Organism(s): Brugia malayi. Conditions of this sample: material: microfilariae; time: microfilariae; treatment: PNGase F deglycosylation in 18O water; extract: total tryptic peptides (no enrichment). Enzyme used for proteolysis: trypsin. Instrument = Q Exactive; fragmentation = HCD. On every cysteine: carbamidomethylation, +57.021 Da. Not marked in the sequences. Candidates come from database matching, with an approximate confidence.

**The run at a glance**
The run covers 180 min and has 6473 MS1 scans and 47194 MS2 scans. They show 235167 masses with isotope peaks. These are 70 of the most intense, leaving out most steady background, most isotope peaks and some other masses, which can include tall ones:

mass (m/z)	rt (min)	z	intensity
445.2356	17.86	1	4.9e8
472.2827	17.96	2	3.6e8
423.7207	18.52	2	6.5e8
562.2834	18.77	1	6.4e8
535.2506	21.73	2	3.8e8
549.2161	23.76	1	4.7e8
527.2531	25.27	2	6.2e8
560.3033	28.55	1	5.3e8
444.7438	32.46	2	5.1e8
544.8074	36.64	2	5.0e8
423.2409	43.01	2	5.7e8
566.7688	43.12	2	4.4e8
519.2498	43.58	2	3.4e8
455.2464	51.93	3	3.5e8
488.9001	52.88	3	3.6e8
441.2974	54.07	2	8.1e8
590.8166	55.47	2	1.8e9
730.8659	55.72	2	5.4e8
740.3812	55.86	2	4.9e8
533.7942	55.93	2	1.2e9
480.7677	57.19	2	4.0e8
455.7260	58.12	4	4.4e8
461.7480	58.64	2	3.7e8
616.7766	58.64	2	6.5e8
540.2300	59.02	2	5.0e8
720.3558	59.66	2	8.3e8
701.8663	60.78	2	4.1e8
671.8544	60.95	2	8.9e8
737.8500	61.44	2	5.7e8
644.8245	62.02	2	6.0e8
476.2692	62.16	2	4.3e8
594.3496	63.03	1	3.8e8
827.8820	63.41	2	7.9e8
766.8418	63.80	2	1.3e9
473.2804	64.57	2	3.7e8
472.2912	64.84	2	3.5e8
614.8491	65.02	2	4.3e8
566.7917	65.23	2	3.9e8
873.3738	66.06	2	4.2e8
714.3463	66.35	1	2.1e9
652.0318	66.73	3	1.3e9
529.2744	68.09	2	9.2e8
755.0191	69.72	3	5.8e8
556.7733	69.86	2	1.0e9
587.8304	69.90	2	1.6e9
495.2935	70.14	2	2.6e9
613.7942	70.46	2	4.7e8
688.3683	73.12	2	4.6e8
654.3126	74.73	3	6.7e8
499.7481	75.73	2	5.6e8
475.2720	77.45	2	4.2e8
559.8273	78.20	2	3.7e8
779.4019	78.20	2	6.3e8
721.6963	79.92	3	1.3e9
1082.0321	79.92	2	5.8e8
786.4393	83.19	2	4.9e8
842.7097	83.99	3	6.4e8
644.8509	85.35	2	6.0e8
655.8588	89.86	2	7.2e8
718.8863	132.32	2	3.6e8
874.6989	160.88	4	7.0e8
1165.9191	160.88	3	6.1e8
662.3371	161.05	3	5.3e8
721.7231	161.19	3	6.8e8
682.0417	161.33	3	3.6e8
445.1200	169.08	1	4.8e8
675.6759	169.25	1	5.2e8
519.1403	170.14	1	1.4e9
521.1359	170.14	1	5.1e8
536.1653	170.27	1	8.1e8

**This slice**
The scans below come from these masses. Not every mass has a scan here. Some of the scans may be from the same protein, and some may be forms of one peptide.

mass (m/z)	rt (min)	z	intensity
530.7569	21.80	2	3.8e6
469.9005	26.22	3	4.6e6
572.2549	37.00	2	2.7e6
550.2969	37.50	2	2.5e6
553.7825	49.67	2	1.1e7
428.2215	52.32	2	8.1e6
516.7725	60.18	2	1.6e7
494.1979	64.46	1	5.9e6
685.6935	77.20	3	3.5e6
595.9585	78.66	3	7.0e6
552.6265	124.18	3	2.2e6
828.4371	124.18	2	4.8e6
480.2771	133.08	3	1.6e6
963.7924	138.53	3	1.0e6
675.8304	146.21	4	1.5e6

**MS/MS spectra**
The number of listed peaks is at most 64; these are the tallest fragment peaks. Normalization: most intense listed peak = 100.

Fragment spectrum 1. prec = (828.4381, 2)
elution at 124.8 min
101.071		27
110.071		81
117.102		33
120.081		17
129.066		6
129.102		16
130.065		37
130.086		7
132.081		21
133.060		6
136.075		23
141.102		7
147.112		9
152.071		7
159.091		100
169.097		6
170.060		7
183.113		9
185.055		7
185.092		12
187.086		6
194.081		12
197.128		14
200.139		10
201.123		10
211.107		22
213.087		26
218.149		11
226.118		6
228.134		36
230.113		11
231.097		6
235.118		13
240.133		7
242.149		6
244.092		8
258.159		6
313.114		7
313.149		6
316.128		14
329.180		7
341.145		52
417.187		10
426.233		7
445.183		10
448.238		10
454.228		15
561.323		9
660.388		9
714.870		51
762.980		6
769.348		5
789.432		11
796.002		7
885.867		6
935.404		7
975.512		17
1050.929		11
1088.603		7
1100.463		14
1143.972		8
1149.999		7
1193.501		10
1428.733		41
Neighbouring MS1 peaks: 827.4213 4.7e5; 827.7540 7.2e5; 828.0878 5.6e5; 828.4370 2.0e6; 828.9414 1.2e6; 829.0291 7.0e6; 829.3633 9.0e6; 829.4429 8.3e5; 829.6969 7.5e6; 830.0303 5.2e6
Assigned peaks: 147.112 y1 | 218.149 y2 | 448.238 y4 | 561.323 y5 | 660.388 y6 | 789.432 y7 | 975.512 y8 | 1088.603 y9 | 1428.733 y12 | 714.870 y12^2+ | 228.134 b2 | 129.102 y1-H2O | 130.086 y1-NH3 | 201.123 y2-NH3 | 329.180 y3-H2O | 211.107 b2-NH3 | 200.139 a2 | 341.145 internal-QPD | 454.228 internal-PDQL | 769.348 internal-PDQLWE | 101.071 immonium Q | 159.091 immonium W
Match: VQPDQLWEVLTEAK [99%]
From: Bm1892 (bma-ahsa-1, A0A0H5SAB9)

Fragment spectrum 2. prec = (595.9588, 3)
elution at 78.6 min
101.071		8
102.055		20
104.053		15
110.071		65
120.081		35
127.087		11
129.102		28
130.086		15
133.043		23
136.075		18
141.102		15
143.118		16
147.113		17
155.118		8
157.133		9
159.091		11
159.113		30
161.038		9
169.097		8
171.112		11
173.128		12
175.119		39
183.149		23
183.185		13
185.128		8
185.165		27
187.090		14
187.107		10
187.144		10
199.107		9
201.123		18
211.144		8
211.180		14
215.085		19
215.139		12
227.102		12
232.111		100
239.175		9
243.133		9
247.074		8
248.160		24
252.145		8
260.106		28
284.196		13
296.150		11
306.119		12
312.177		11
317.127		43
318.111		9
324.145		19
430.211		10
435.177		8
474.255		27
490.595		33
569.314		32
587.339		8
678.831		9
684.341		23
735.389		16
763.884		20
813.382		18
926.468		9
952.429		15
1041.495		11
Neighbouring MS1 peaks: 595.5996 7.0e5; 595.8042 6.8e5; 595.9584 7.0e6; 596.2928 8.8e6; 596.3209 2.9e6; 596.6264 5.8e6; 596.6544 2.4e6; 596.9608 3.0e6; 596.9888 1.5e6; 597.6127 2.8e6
Assigned peaks: 175.119 y1 | 312.177 y2 | 569.314 y5 | 684.341 y6 | 813.382 y7 | 926.468 y8 | 1041.495 y9 | 678.831 y12^2+ | 763.884 y14^2+ | 260.106 b2 | 317.127 b3 | 430.211 b4 | 133.043 a1 | 232.111 a2 | 143.118 internal-GI-CO | 157.133 internal-IA-CO | 171.112 internal-GI | 173.128 internal-SI-CO | 185.128 internal-IA | 201.123 internal-SI | 215.139 internal-LE-CO | 243.133 internal-LE | 247.074 internal-MD | 284.196 internal-GII | 318.111 internal-AMD | 102.055 immonium E | 104.053 immonium M | 110.071 immonium H
Match: CVGIIAMDLEDGSIHR [99%]
From: Succinate dehydrogenase [ubiquinone] flavoprotein subunit, mitochondrial (Bm1936, A0A0H5S8R3)

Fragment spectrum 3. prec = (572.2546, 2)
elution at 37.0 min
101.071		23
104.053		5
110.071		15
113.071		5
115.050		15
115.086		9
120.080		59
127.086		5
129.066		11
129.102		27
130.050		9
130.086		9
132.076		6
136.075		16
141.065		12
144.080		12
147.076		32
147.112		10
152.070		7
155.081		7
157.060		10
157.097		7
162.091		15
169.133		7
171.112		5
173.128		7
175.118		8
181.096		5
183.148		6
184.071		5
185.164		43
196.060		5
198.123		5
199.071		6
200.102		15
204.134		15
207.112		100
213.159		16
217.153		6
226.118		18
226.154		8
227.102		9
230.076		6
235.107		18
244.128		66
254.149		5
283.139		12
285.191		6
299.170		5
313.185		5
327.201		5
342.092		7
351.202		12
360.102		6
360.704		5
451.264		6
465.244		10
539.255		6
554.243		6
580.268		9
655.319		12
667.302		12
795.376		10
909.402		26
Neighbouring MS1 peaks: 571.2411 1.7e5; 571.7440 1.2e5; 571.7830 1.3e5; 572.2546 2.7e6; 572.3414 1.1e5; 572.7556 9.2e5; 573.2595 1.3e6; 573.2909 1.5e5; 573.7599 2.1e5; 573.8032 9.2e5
Assigned peaks: 147.112 y1 | 204.134 y2 | 351.202 y3 | 465.244 y4 | 580.268 y5 | 667.302 y6 | 909.402 y9 | 235.107 b2 | 129.102 y1-H2O | 130.086 y1-NH3 | 207.112 a2 | 101.071 immonium Q | 120.080 immonium F
Match: SFGGQSN[Deamidated]NFGK [90%] or SFGGQSNN[Deamidated]FGK [10%]
From: Succinate dehydrogenase [ubiquinone] flavoprotein subunit, mitochondrial (Bm1936, A0A0H5S8R3)

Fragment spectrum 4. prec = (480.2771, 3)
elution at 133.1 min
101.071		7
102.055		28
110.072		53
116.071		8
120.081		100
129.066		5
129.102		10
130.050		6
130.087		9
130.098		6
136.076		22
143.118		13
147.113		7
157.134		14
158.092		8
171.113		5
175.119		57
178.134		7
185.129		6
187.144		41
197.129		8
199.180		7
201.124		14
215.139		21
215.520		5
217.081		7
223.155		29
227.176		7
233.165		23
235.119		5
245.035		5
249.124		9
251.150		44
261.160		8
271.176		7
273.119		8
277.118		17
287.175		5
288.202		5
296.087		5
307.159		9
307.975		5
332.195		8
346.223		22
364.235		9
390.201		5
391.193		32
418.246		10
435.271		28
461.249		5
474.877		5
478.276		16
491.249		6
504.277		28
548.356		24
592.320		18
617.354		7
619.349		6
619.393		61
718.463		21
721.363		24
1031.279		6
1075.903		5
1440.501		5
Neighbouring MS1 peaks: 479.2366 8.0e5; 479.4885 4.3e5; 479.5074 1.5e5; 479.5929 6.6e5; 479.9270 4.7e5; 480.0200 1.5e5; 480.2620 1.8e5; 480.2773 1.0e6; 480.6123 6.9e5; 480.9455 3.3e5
Assigned peaks: 175.119 y1 | 288.202 y2 | 435.271 y3 | 548.356 y4 | 619.393 y5 | 718.463 y6 | 251.150 b2 | 364.235 b3 | 478.276 b4 | 592.320 b5 | 721.363 b6 | 158.092 y1-NH3 | 271.176 y2-NH3 | 418.246 y3-NH3 | 346.223 b3-H2O | 461.249 b4-NH3 | 223.155 a2 | 143.118 internal-VA-CO | 157.134 internal-AI-CO | 171.113 internal-VA | 185.129 internal-AI | 199.180 internal-LL-CO | 227.176 internal-LL | 233.165 internal-IF-CO | 261.160 internal-IF | 332.195 internal-AIF | 102.055 immonium E | 110.072 immonium H | 120.081 immonium F
Match: HLLNNEVAIFLR [99%]
From: Bm1892 (bma-ahsa-1, A0A0H5SAB9)

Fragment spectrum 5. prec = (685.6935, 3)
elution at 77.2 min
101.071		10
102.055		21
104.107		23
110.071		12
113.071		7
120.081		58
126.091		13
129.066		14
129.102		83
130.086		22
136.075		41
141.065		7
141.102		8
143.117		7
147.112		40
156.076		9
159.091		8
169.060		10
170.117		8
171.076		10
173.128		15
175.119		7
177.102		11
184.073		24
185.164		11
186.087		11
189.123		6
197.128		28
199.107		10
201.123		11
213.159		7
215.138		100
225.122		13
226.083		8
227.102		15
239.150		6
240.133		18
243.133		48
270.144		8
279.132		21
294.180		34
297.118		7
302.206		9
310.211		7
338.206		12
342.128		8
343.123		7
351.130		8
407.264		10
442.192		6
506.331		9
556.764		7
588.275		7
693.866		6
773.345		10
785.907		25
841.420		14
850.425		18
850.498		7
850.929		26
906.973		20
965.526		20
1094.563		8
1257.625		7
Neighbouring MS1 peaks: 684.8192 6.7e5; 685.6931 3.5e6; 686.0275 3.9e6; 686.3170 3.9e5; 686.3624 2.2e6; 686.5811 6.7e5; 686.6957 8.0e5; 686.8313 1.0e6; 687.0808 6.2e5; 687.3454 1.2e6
Assigned peaks: 147.112 y1 | 294.180 y2 | 407.264 y3 | 506.331 y4 | 850.498 y8 | 965.526 y9 | 1094.563 y10 | 1257.625 y11 | 785.907 y14^2+ | 850.425 y15^2+ | 906.973 y16^2+ | 243.133 b2 | 129.102 y1-H2O | 130.086 y1-NH3 | 841.420 y15-H2O^2+ | 225.122 b2-H2O | 338.206 b3-H2O | 102.055 a1 | 215.138 a2 | 173.128 internal-TV-CO | 185.164 internal-VI-CO | 186.087 internal-GQ | 201.123 internal-TV | 213.159 internal-VI | 101.071 immonium Q | 120.081 immonium F | 136.075 immonium Y | 850.929 y15^2+ isotope
Match: ELLEGQKYEN[Deamidated]GSTVVIFK [99%]
From: Bm1892 (bma-ahsa-1, A0A0H5SAB9)

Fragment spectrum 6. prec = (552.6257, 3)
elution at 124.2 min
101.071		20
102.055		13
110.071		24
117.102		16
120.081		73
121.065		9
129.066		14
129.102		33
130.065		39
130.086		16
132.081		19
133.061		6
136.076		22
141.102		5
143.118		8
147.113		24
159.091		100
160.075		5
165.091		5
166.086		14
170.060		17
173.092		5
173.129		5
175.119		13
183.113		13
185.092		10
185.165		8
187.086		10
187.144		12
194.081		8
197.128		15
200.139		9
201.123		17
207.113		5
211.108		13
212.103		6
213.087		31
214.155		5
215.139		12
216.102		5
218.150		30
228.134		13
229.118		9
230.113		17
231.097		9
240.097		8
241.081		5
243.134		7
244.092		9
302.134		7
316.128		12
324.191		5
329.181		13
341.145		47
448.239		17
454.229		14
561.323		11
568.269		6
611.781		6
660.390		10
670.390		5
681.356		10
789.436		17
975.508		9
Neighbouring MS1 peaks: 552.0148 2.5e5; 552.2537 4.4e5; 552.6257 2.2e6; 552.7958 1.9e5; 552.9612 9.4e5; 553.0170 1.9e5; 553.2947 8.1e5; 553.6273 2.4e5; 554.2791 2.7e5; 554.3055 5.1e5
Same neutral mass as scan 1, at another charge. Shared peaks include that scan's b2, y1, y2, y4, y5, y6, y7 and y8.
Assigned peaks: 147.113 y1 | 218.150 y2 | 448.239 y4 | 561.323 y5 | 660.390 y6 | 789.436 y7 | 975.508 y8 | 228.134 b2 | 568.269 b5 | 681.356 b6 | 129.102 y1-H2O | 130.086 y1-NH3 | 201.123 y2-NH3 | 329.181 y3-H2O | 211.108 b2-NH3 | 200.139 a2 | 302.134 internal-TEA | 341.145 internal-QPD | 454.229 internal-PDQL | 101.071 immonium Q | 102.055 immonium E | 159.091 immonium W
Match: VQPDQLWEVLTEAK [99%]
From: Bm1892 (bma-ahsa-1, A0A0H5SAB9)

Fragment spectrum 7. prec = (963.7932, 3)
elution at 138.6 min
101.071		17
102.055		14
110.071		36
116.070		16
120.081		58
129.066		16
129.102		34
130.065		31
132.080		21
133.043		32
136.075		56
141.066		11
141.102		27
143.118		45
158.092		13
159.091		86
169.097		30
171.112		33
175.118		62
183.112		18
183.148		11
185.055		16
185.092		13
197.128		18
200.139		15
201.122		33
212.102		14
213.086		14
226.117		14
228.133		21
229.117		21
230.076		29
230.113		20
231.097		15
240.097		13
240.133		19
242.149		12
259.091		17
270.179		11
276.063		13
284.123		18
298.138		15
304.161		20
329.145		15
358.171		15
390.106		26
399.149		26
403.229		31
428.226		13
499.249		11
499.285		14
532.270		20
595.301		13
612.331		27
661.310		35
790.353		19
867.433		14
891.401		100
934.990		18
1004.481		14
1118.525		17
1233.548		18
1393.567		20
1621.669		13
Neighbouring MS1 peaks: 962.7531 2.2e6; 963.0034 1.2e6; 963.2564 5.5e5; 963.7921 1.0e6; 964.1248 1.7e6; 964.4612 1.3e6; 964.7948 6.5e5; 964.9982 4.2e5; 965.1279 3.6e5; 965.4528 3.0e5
Assigned peaks: 175.118 y1 | 304.161 y2 | 403.229 y3 | 532.270 y4 | 661.310 y5 | 790.353 y6 | 891.401 y7 | 1004.481 y8 | 1118.525 y9 | 1233.548 y10 | 1393.567 y11 | 1621.669 y13 | 171.112 b2 | 270.179 b3 | 499.249 b5 | 612.331 b6 | 158.092 y1-NH3 | 595.301 b6-NH3 | 143.118 a2 | 329.145 internal-VDN | 358.171 internal-TQQ | 390.106 internal-CDN | 428.226 internal-QWI | 101.071 immonium Q | 102.055 immonium E | 133.043 immonium C(cam) | 159.091 immonium W
Match: AVVDNITQQWIDLCDNITEEEVER [99%]
From: Mitochondrial-processing peptidase subunit beta (bma-mppb-1, A0A1P6BLX7)

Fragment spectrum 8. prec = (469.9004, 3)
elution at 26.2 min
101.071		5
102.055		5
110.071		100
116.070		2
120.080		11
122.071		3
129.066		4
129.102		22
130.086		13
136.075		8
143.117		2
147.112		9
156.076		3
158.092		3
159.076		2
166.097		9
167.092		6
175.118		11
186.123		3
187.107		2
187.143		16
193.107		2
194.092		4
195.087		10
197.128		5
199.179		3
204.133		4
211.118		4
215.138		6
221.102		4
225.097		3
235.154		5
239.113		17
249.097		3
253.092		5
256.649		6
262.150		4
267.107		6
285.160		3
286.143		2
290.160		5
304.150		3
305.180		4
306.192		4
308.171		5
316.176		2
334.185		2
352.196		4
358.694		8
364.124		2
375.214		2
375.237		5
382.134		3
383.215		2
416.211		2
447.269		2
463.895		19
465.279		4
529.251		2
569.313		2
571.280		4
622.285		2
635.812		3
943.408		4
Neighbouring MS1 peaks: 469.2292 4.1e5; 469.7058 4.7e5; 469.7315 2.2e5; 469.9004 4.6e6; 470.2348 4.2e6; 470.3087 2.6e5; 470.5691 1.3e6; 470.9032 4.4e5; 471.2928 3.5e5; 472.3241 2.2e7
Assigned peaks: 147.112 y1 | 204.133 y2 | 305.180 y3 | 571.280 y5 | 286.143 y5^2+ | 943.408 y8 | 635.812 y11^2+ | 239.113 b2 | 352.196 b3 | 465.279 b4 | 129.102 y1-H2O | 130.086 y1-NH3 | 186.123 y2-H2O | 187.107 y2-NH3 | 416.211 y4-H2O | 221.102 b2-H2O | 334.185 b3-H2O | 447.269 b4-H2O | 622.285 b11-H2O^2+ | 211.118 a2 | 463.895 parent-H2O^3+ | 159.076 internal-TG | 187.143 internal-TI-CO | 197.128 internal-TI-H2O | 215.138 internal-TI | 225.097 internal-DH-CO | 249.097 internal-HE-H2O | 253.092 internal-DH | 267.107 internal-HE | 364.124 internal-DHE-H2O | 382.134 internal-DHE | 101.071 immonium Q | 102.055 immonium E | 110.071 immonium H
Match: HTIIEQDHETGK [99%]
From: Succinate dehydrogenase [ubiquinone] flavoprotein subunit, mitochondrial (Bm1936, A0A0H5S8R3)

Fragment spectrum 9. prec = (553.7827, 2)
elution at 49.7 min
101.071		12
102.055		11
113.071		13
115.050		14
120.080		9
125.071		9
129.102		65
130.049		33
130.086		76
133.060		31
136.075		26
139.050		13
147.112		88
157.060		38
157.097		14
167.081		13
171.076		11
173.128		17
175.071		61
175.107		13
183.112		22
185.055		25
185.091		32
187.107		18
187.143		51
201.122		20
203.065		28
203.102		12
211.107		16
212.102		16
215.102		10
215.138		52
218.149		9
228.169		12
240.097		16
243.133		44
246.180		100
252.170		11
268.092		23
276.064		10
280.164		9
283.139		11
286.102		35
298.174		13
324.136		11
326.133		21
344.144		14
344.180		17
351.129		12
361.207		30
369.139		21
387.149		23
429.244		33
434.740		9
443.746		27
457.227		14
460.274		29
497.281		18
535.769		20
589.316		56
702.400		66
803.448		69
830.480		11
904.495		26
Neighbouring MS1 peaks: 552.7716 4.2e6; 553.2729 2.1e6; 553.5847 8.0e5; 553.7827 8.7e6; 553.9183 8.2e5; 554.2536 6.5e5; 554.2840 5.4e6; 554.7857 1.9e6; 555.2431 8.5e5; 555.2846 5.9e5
Assigned peaks: 147.112 y1 | 246.180 y2 | 361.207 y3 | 460.274 y4 | 589.316 y5 | 702.400 y6 | 803.448 y7 | 904.495 y8 | 203.065 b2 | 129.102 y1-H2O | 130.086 y1-NH3 | 228.169 y2-H2O | 344.180 y3-NH3 | 443.746 y8-H2O^2+ | 185.055 b2-H2O | 286.102 b3-H2O | 387.149 b4-H2O | 175.071 a2 | 175.107 internal-TT-CO | 185.091 internal-TT-H2O | 187.107 internal-VD-CO | 187.143 internal-TL-CO | 203.102 internal-TT | 215.102 internal-VD | 215.138 internal-TL | 243.133 internal-LE | 326.133 internal-EVD-H2O | 344.144 internal-EVD | 457.227 internal-LEVD | 102.055 immonium E
Match: DSTTLEVDVK [99%]
From: Bm1892 (bma-ahsa-1, A0A0H5SAB9)

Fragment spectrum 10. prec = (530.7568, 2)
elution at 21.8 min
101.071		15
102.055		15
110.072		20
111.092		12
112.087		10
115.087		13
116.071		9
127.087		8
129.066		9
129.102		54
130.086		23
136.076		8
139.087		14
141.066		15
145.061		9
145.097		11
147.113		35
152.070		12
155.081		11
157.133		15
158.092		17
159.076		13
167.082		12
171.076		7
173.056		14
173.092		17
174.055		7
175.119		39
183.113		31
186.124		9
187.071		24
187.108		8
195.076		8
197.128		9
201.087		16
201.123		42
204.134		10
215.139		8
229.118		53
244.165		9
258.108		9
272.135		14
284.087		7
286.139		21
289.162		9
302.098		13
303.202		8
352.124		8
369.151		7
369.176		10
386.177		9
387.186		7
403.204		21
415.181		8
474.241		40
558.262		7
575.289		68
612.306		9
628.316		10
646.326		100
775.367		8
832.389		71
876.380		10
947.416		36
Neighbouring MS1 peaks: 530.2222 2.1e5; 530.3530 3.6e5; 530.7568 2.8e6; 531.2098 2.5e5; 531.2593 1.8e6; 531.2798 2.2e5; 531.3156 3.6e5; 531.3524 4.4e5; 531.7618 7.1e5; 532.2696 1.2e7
Assigned peaks: 175.119 y1 | 289.162 y2 | 403.204 y3 | 474.241 y4 | 575.289 y5 | 646.326 y6 | 775.367 y7 | 832.389 y8 | 947.416 y9 | 229.118 b2 | 286.139 b3 | 415.181 b4 | 158.092 y1-NH3 | 272.135 y2-NH3 | 386.177 y3-NH3 | 558.262 y5-NH3 | 628.316 y6-H2O | 201.123 a2 | 387.186 a4 | 145.061 internal-DG-CO | 145.097 internal-AT-CO | 155.081 internal-AT-H2O | 159.076 internal-GE-CO | 173.056 internal-DG | 173.092 internal-AT | 187.071 internal-GE | 201.087 internal-EA | 258.108 internal-GEA | 284.087 internal-DGE-H2O | 302.098 internal-DGE | 102.055 immonium E | 112.087 immonium R-NH3
Match: LDGEATANNR [99%]
From: Bm1892 (bma-ahsa-1, A0A0H5SAB9)

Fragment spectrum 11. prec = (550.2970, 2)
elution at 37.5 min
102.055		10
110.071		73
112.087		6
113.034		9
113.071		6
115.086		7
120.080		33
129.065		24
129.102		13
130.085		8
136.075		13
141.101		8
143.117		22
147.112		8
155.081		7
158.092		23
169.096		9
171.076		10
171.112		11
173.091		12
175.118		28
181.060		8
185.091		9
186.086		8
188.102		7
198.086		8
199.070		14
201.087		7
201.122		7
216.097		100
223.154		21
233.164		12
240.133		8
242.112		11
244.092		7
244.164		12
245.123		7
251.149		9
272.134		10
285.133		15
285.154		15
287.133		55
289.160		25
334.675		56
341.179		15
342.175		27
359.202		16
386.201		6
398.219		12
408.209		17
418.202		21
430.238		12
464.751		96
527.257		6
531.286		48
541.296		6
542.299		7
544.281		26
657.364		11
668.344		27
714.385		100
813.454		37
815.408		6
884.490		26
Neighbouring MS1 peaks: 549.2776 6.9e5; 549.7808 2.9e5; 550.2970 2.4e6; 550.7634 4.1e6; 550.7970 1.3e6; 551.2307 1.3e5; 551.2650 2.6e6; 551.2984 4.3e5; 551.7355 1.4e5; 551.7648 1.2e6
Assigned peaks: 175.118 y1 | 359.202 y3 | 430.238 y4 | 544.281 y5 | 657.364 y6 | 714.385 y7 | 813.454 y8 | 884.490 y9 | 216.097 b2 | 287.133 b3 | 386.201 b4 | 158.092 y1-NH3 | 245.123 y2-NH3 | 342.175 y3-NH3 | 527.257 y5-NH3 | 198.086 b2-H2O | 199.070 b2-NH3 | 188.102 a2 | 141.101 internal-AP-CO | 143.117 internal-AV-CO | 169.096 internal-AP | 171.112 internal-AV | 185.091 internal-PS | 186.086 internal-NA | 285.154 internal-NAV | 112.087 immonium R-NH3
Match: TNAVGINAPSR [99%]
From: Mitochondrial-processing peptidase subunit beta (bma-mppb-1, A0A1P6BLX7)

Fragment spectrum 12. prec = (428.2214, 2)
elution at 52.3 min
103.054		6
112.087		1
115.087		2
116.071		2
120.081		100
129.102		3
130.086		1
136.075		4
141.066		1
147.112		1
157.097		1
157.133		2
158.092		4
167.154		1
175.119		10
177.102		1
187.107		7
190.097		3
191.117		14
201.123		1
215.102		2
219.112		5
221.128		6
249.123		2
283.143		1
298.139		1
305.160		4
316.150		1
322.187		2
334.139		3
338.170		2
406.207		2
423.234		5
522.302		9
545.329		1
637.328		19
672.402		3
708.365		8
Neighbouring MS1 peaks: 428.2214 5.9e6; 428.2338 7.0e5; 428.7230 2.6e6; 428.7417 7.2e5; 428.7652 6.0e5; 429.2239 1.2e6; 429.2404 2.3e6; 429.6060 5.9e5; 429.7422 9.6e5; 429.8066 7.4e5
Assigned peaks: 175.119 y1 | 322.187 y2 | 423.234 y3 | 522.302 y4 | 637.328 y5 | 708.365 y6 | 219.112 b2 | 334.139 b3 | 158.092 y1-NH3 | 305.160 y2-NH3 | 406.207 y3-NH3 | 191.117 a2 | 187.107 internal-DV-CO | 201.123 internal-VT | 215.102 internal-DV | 221.128 internal-TF-CO | 249.123 internal-TF | 298.139 internal-DVT-H2O | 316.150 internal-DVT | 112.087 immonium R-NH3 | 120.081 immonium F
Match: FADVTFR [99%]
From: Bm1892 (bma-ahsa-1, A0A0H5SAB9)

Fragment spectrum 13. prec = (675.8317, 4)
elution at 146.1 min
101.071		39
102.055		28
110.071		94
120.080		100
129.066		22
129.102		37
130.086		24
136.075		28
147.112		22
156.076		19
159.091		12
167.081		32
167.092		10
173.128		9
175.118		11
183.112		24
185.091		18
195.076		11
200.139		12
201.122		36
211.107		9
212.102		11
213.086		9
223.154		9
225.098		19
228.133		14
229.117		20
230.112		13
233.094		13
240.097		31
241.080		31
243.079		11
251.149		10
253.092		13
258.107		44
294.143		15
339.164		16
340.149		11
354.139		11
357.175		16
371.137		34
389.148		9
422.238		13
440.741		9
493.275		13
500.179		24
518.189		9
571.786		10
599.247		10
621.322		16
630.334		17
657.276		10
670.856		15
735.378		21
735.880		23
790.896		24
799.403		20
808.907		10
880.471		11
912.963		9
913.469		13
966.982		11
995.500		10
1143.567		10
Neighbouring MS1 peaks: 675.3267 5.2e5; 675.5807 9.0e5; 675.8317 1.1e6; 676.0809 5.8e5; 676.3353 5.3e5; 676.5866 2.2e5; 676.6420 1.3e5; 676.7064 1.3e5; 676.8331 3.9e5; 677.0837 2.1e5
Assigned peaks: 147.112 y1 | 183.112 y3^2+ | 422.238 y4 | 493.275 y5 | 630.334 y6 | 880.471 y8 | 440.741 y8^2+ | 995.500 y9 | 571.786 y10^2+ | 621.322 y11^2+ | 670.856 y12^2+ | 735.378 y13^2+ | 799.403 y14^2+ | 912.963 y16^2+ | 389.148 b3 | 518.189 b4 | 129.102 y1-H2O | 130.086 y1-NH3 | 790.896 y14-NH3^2+ | 243.079 b2-H2O | 371.137 b3-H2O | 500.179 b4-H2O | 599.247 b5-H2O | 102.055 a1 | 233.094 a2 | 129.066 internal-AG | 200.139 internal-NL-CO | 201.122 internal-EV-CO | 211.107 internal-EV-H2O | 223.154 internal-HL-CO | 225.098 internal-DH-CO | 228.133 internal-NL | 229.117 internal-EV | 230.112 internal-QE-CO | 240.097 internal-QE-H2O | 251.149 internal-HL | 253.092 internal-DH | 258.107 internal-QE | 339.164 internal-QEV-H2O | 357.175 internal-QEV | 101.071 immonium Q | 110.071 immonium H | 120.080 immonium F | 735.880 y13^2+ isotope | 913.469 y16^2+ isotope
Match: EMQEVEQNLQEVVFDHLHAGAFK via the M+2 peak [95%]
From: Mitochondrial-processing peptidase subunit beta (bma-mppb-1, A0A1P6BLX7)

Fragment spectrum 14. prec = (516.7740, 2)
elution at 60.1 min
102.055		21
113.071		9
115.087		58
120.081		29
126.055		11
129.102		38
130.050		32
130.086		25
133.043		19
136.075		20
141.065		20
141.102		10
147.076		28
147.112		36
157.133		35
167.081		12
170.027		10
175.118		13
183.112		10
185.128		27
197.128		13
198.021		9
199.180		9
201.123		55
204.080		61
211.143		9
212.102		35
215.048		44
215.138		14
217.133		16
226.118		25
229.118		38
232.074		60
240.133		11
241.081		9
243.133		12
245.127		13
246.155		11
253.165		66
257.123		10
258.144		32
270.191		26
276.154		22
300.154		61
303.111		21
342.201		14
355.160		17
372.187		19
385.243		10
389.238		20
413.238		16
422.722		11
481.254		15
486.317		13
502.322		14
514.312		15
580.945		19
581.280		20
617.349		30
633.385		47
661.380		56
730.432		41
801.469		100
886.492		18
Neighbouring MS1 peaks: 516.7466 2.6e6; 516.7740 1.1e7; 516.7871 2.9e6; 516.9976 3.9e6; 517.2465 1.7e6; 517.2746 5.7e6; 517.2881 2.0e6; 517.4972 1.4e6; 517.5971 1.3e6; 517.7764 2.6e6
Assigned peaks: 147.112 y1 | 276.154 y2 | 389.238 y3 | 502.322 y4 | 617.349 y5 | 730.432 y6 | 801.469 y7 | 481.254 y8^2+ | 232.074 b2 | 303.111 b3 | 129.102 y1-H2O | 130.086 y1-NH3 | 258.144 y2-H2O | 204.080 a2 | 300.154 internal-AID | 342.201 internal-IDI | 413.238 internal-AIDI | 102.055 immonium E | 133.043 immonium C(cam)
Match: ACAIDILEK [99%]
From: Succinate dehydrogenase [ubiquinone] flavoprotein subunit, mitochondrial (Bm1936, A0A0H5S8R3)
Likely also present: IRPFFPQQ (2+, m/z 516.78): 147.076 y1 | 270.191 b2 | 372.187 y3 | 514.312 b4 | 661.380 b5 | 886.492 b7

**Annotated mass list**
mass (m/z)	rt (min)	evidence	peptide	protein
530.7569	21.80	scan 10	LDGEATANNR	bma-ahsa-1
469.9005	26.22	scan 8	HTIIEQDHETGK	Succinate dehydrogenase [ubiquinone] flavoprotein subunit, mitochondrial (A0A0H5S8R3)
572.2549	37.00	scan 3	SFGGQSN[Deamidated]NFGK (site uncertain)	Succinate dehydrogenase [ubiquinone] flavoprotein subunit, mitochondrial (A0A0H5S8R3)
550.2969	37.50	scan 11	TNAVGINAPSR	bma-mppb-1
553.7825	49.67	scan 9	DSTTLEVDVK	bma-ahsa-1
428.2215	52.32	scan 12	FADVTFR	bma-ahsa-1
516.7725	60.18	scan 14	ACAIDILEK	Succinate dehydrogenase [ubiquinone] flavoprotein subunit, mitochondrial (A0A0H5S8R3)
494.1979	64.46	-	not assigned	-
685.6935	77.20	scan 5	ELLEGQKYEN[Deamidated]GSTVVIFK	bma-ahsa-1
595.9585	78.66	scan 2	CVGIIAMDLEDGSIHR	Succinate dehydrogenase [ubiquinone] flavoprotein subunit, mitochondrial (A0A0H5S8R3)
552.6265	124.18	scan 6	VQPDQLWEVLTEAK	bma-ahsa-1
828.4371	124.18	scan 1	VQPDQLWEVLTEAK	bma-ahsa-1
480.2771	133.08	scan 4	HLLNNEVAIFLR	bma-ahsa-1
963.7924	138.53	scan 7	AVVDNITQQWIDLCDNITEEEVER	bma-mppb-1
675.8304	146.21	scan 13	EMQEVEQNLQEVVFDHLHAGAFK via the M+2 peak	bma-mppb-1

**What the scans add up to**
- Scans 1, 4, 5, 6, 9, 10 and 12: 6 peptides of Bm1892 (bma-ahsa-1, A0A0H5SAB9). These scans cover residues 42-59, 64-73, 136-147, 227-240, 294-300 and 306-315 of its 348 residues.
- Scans 2, 3, 8 and 14: 4 peptides of Succinate dehydrogenase [ubiquinone] flavoprotein subunit, mitochondrial (Bm1936, A0A0H5S8R3). These scans cover residues 173-183, 232-247, 468-476 and 628-639 of its 667 residues.
- Scans 7, 11 and 13: 3 peptides of Mitochondrial-processing peptidase subunit beta (bma-mppb-1, A0A1P6BLX7). These scans cover residues 174-196, 317-327 and 367-390 of its 476 residues.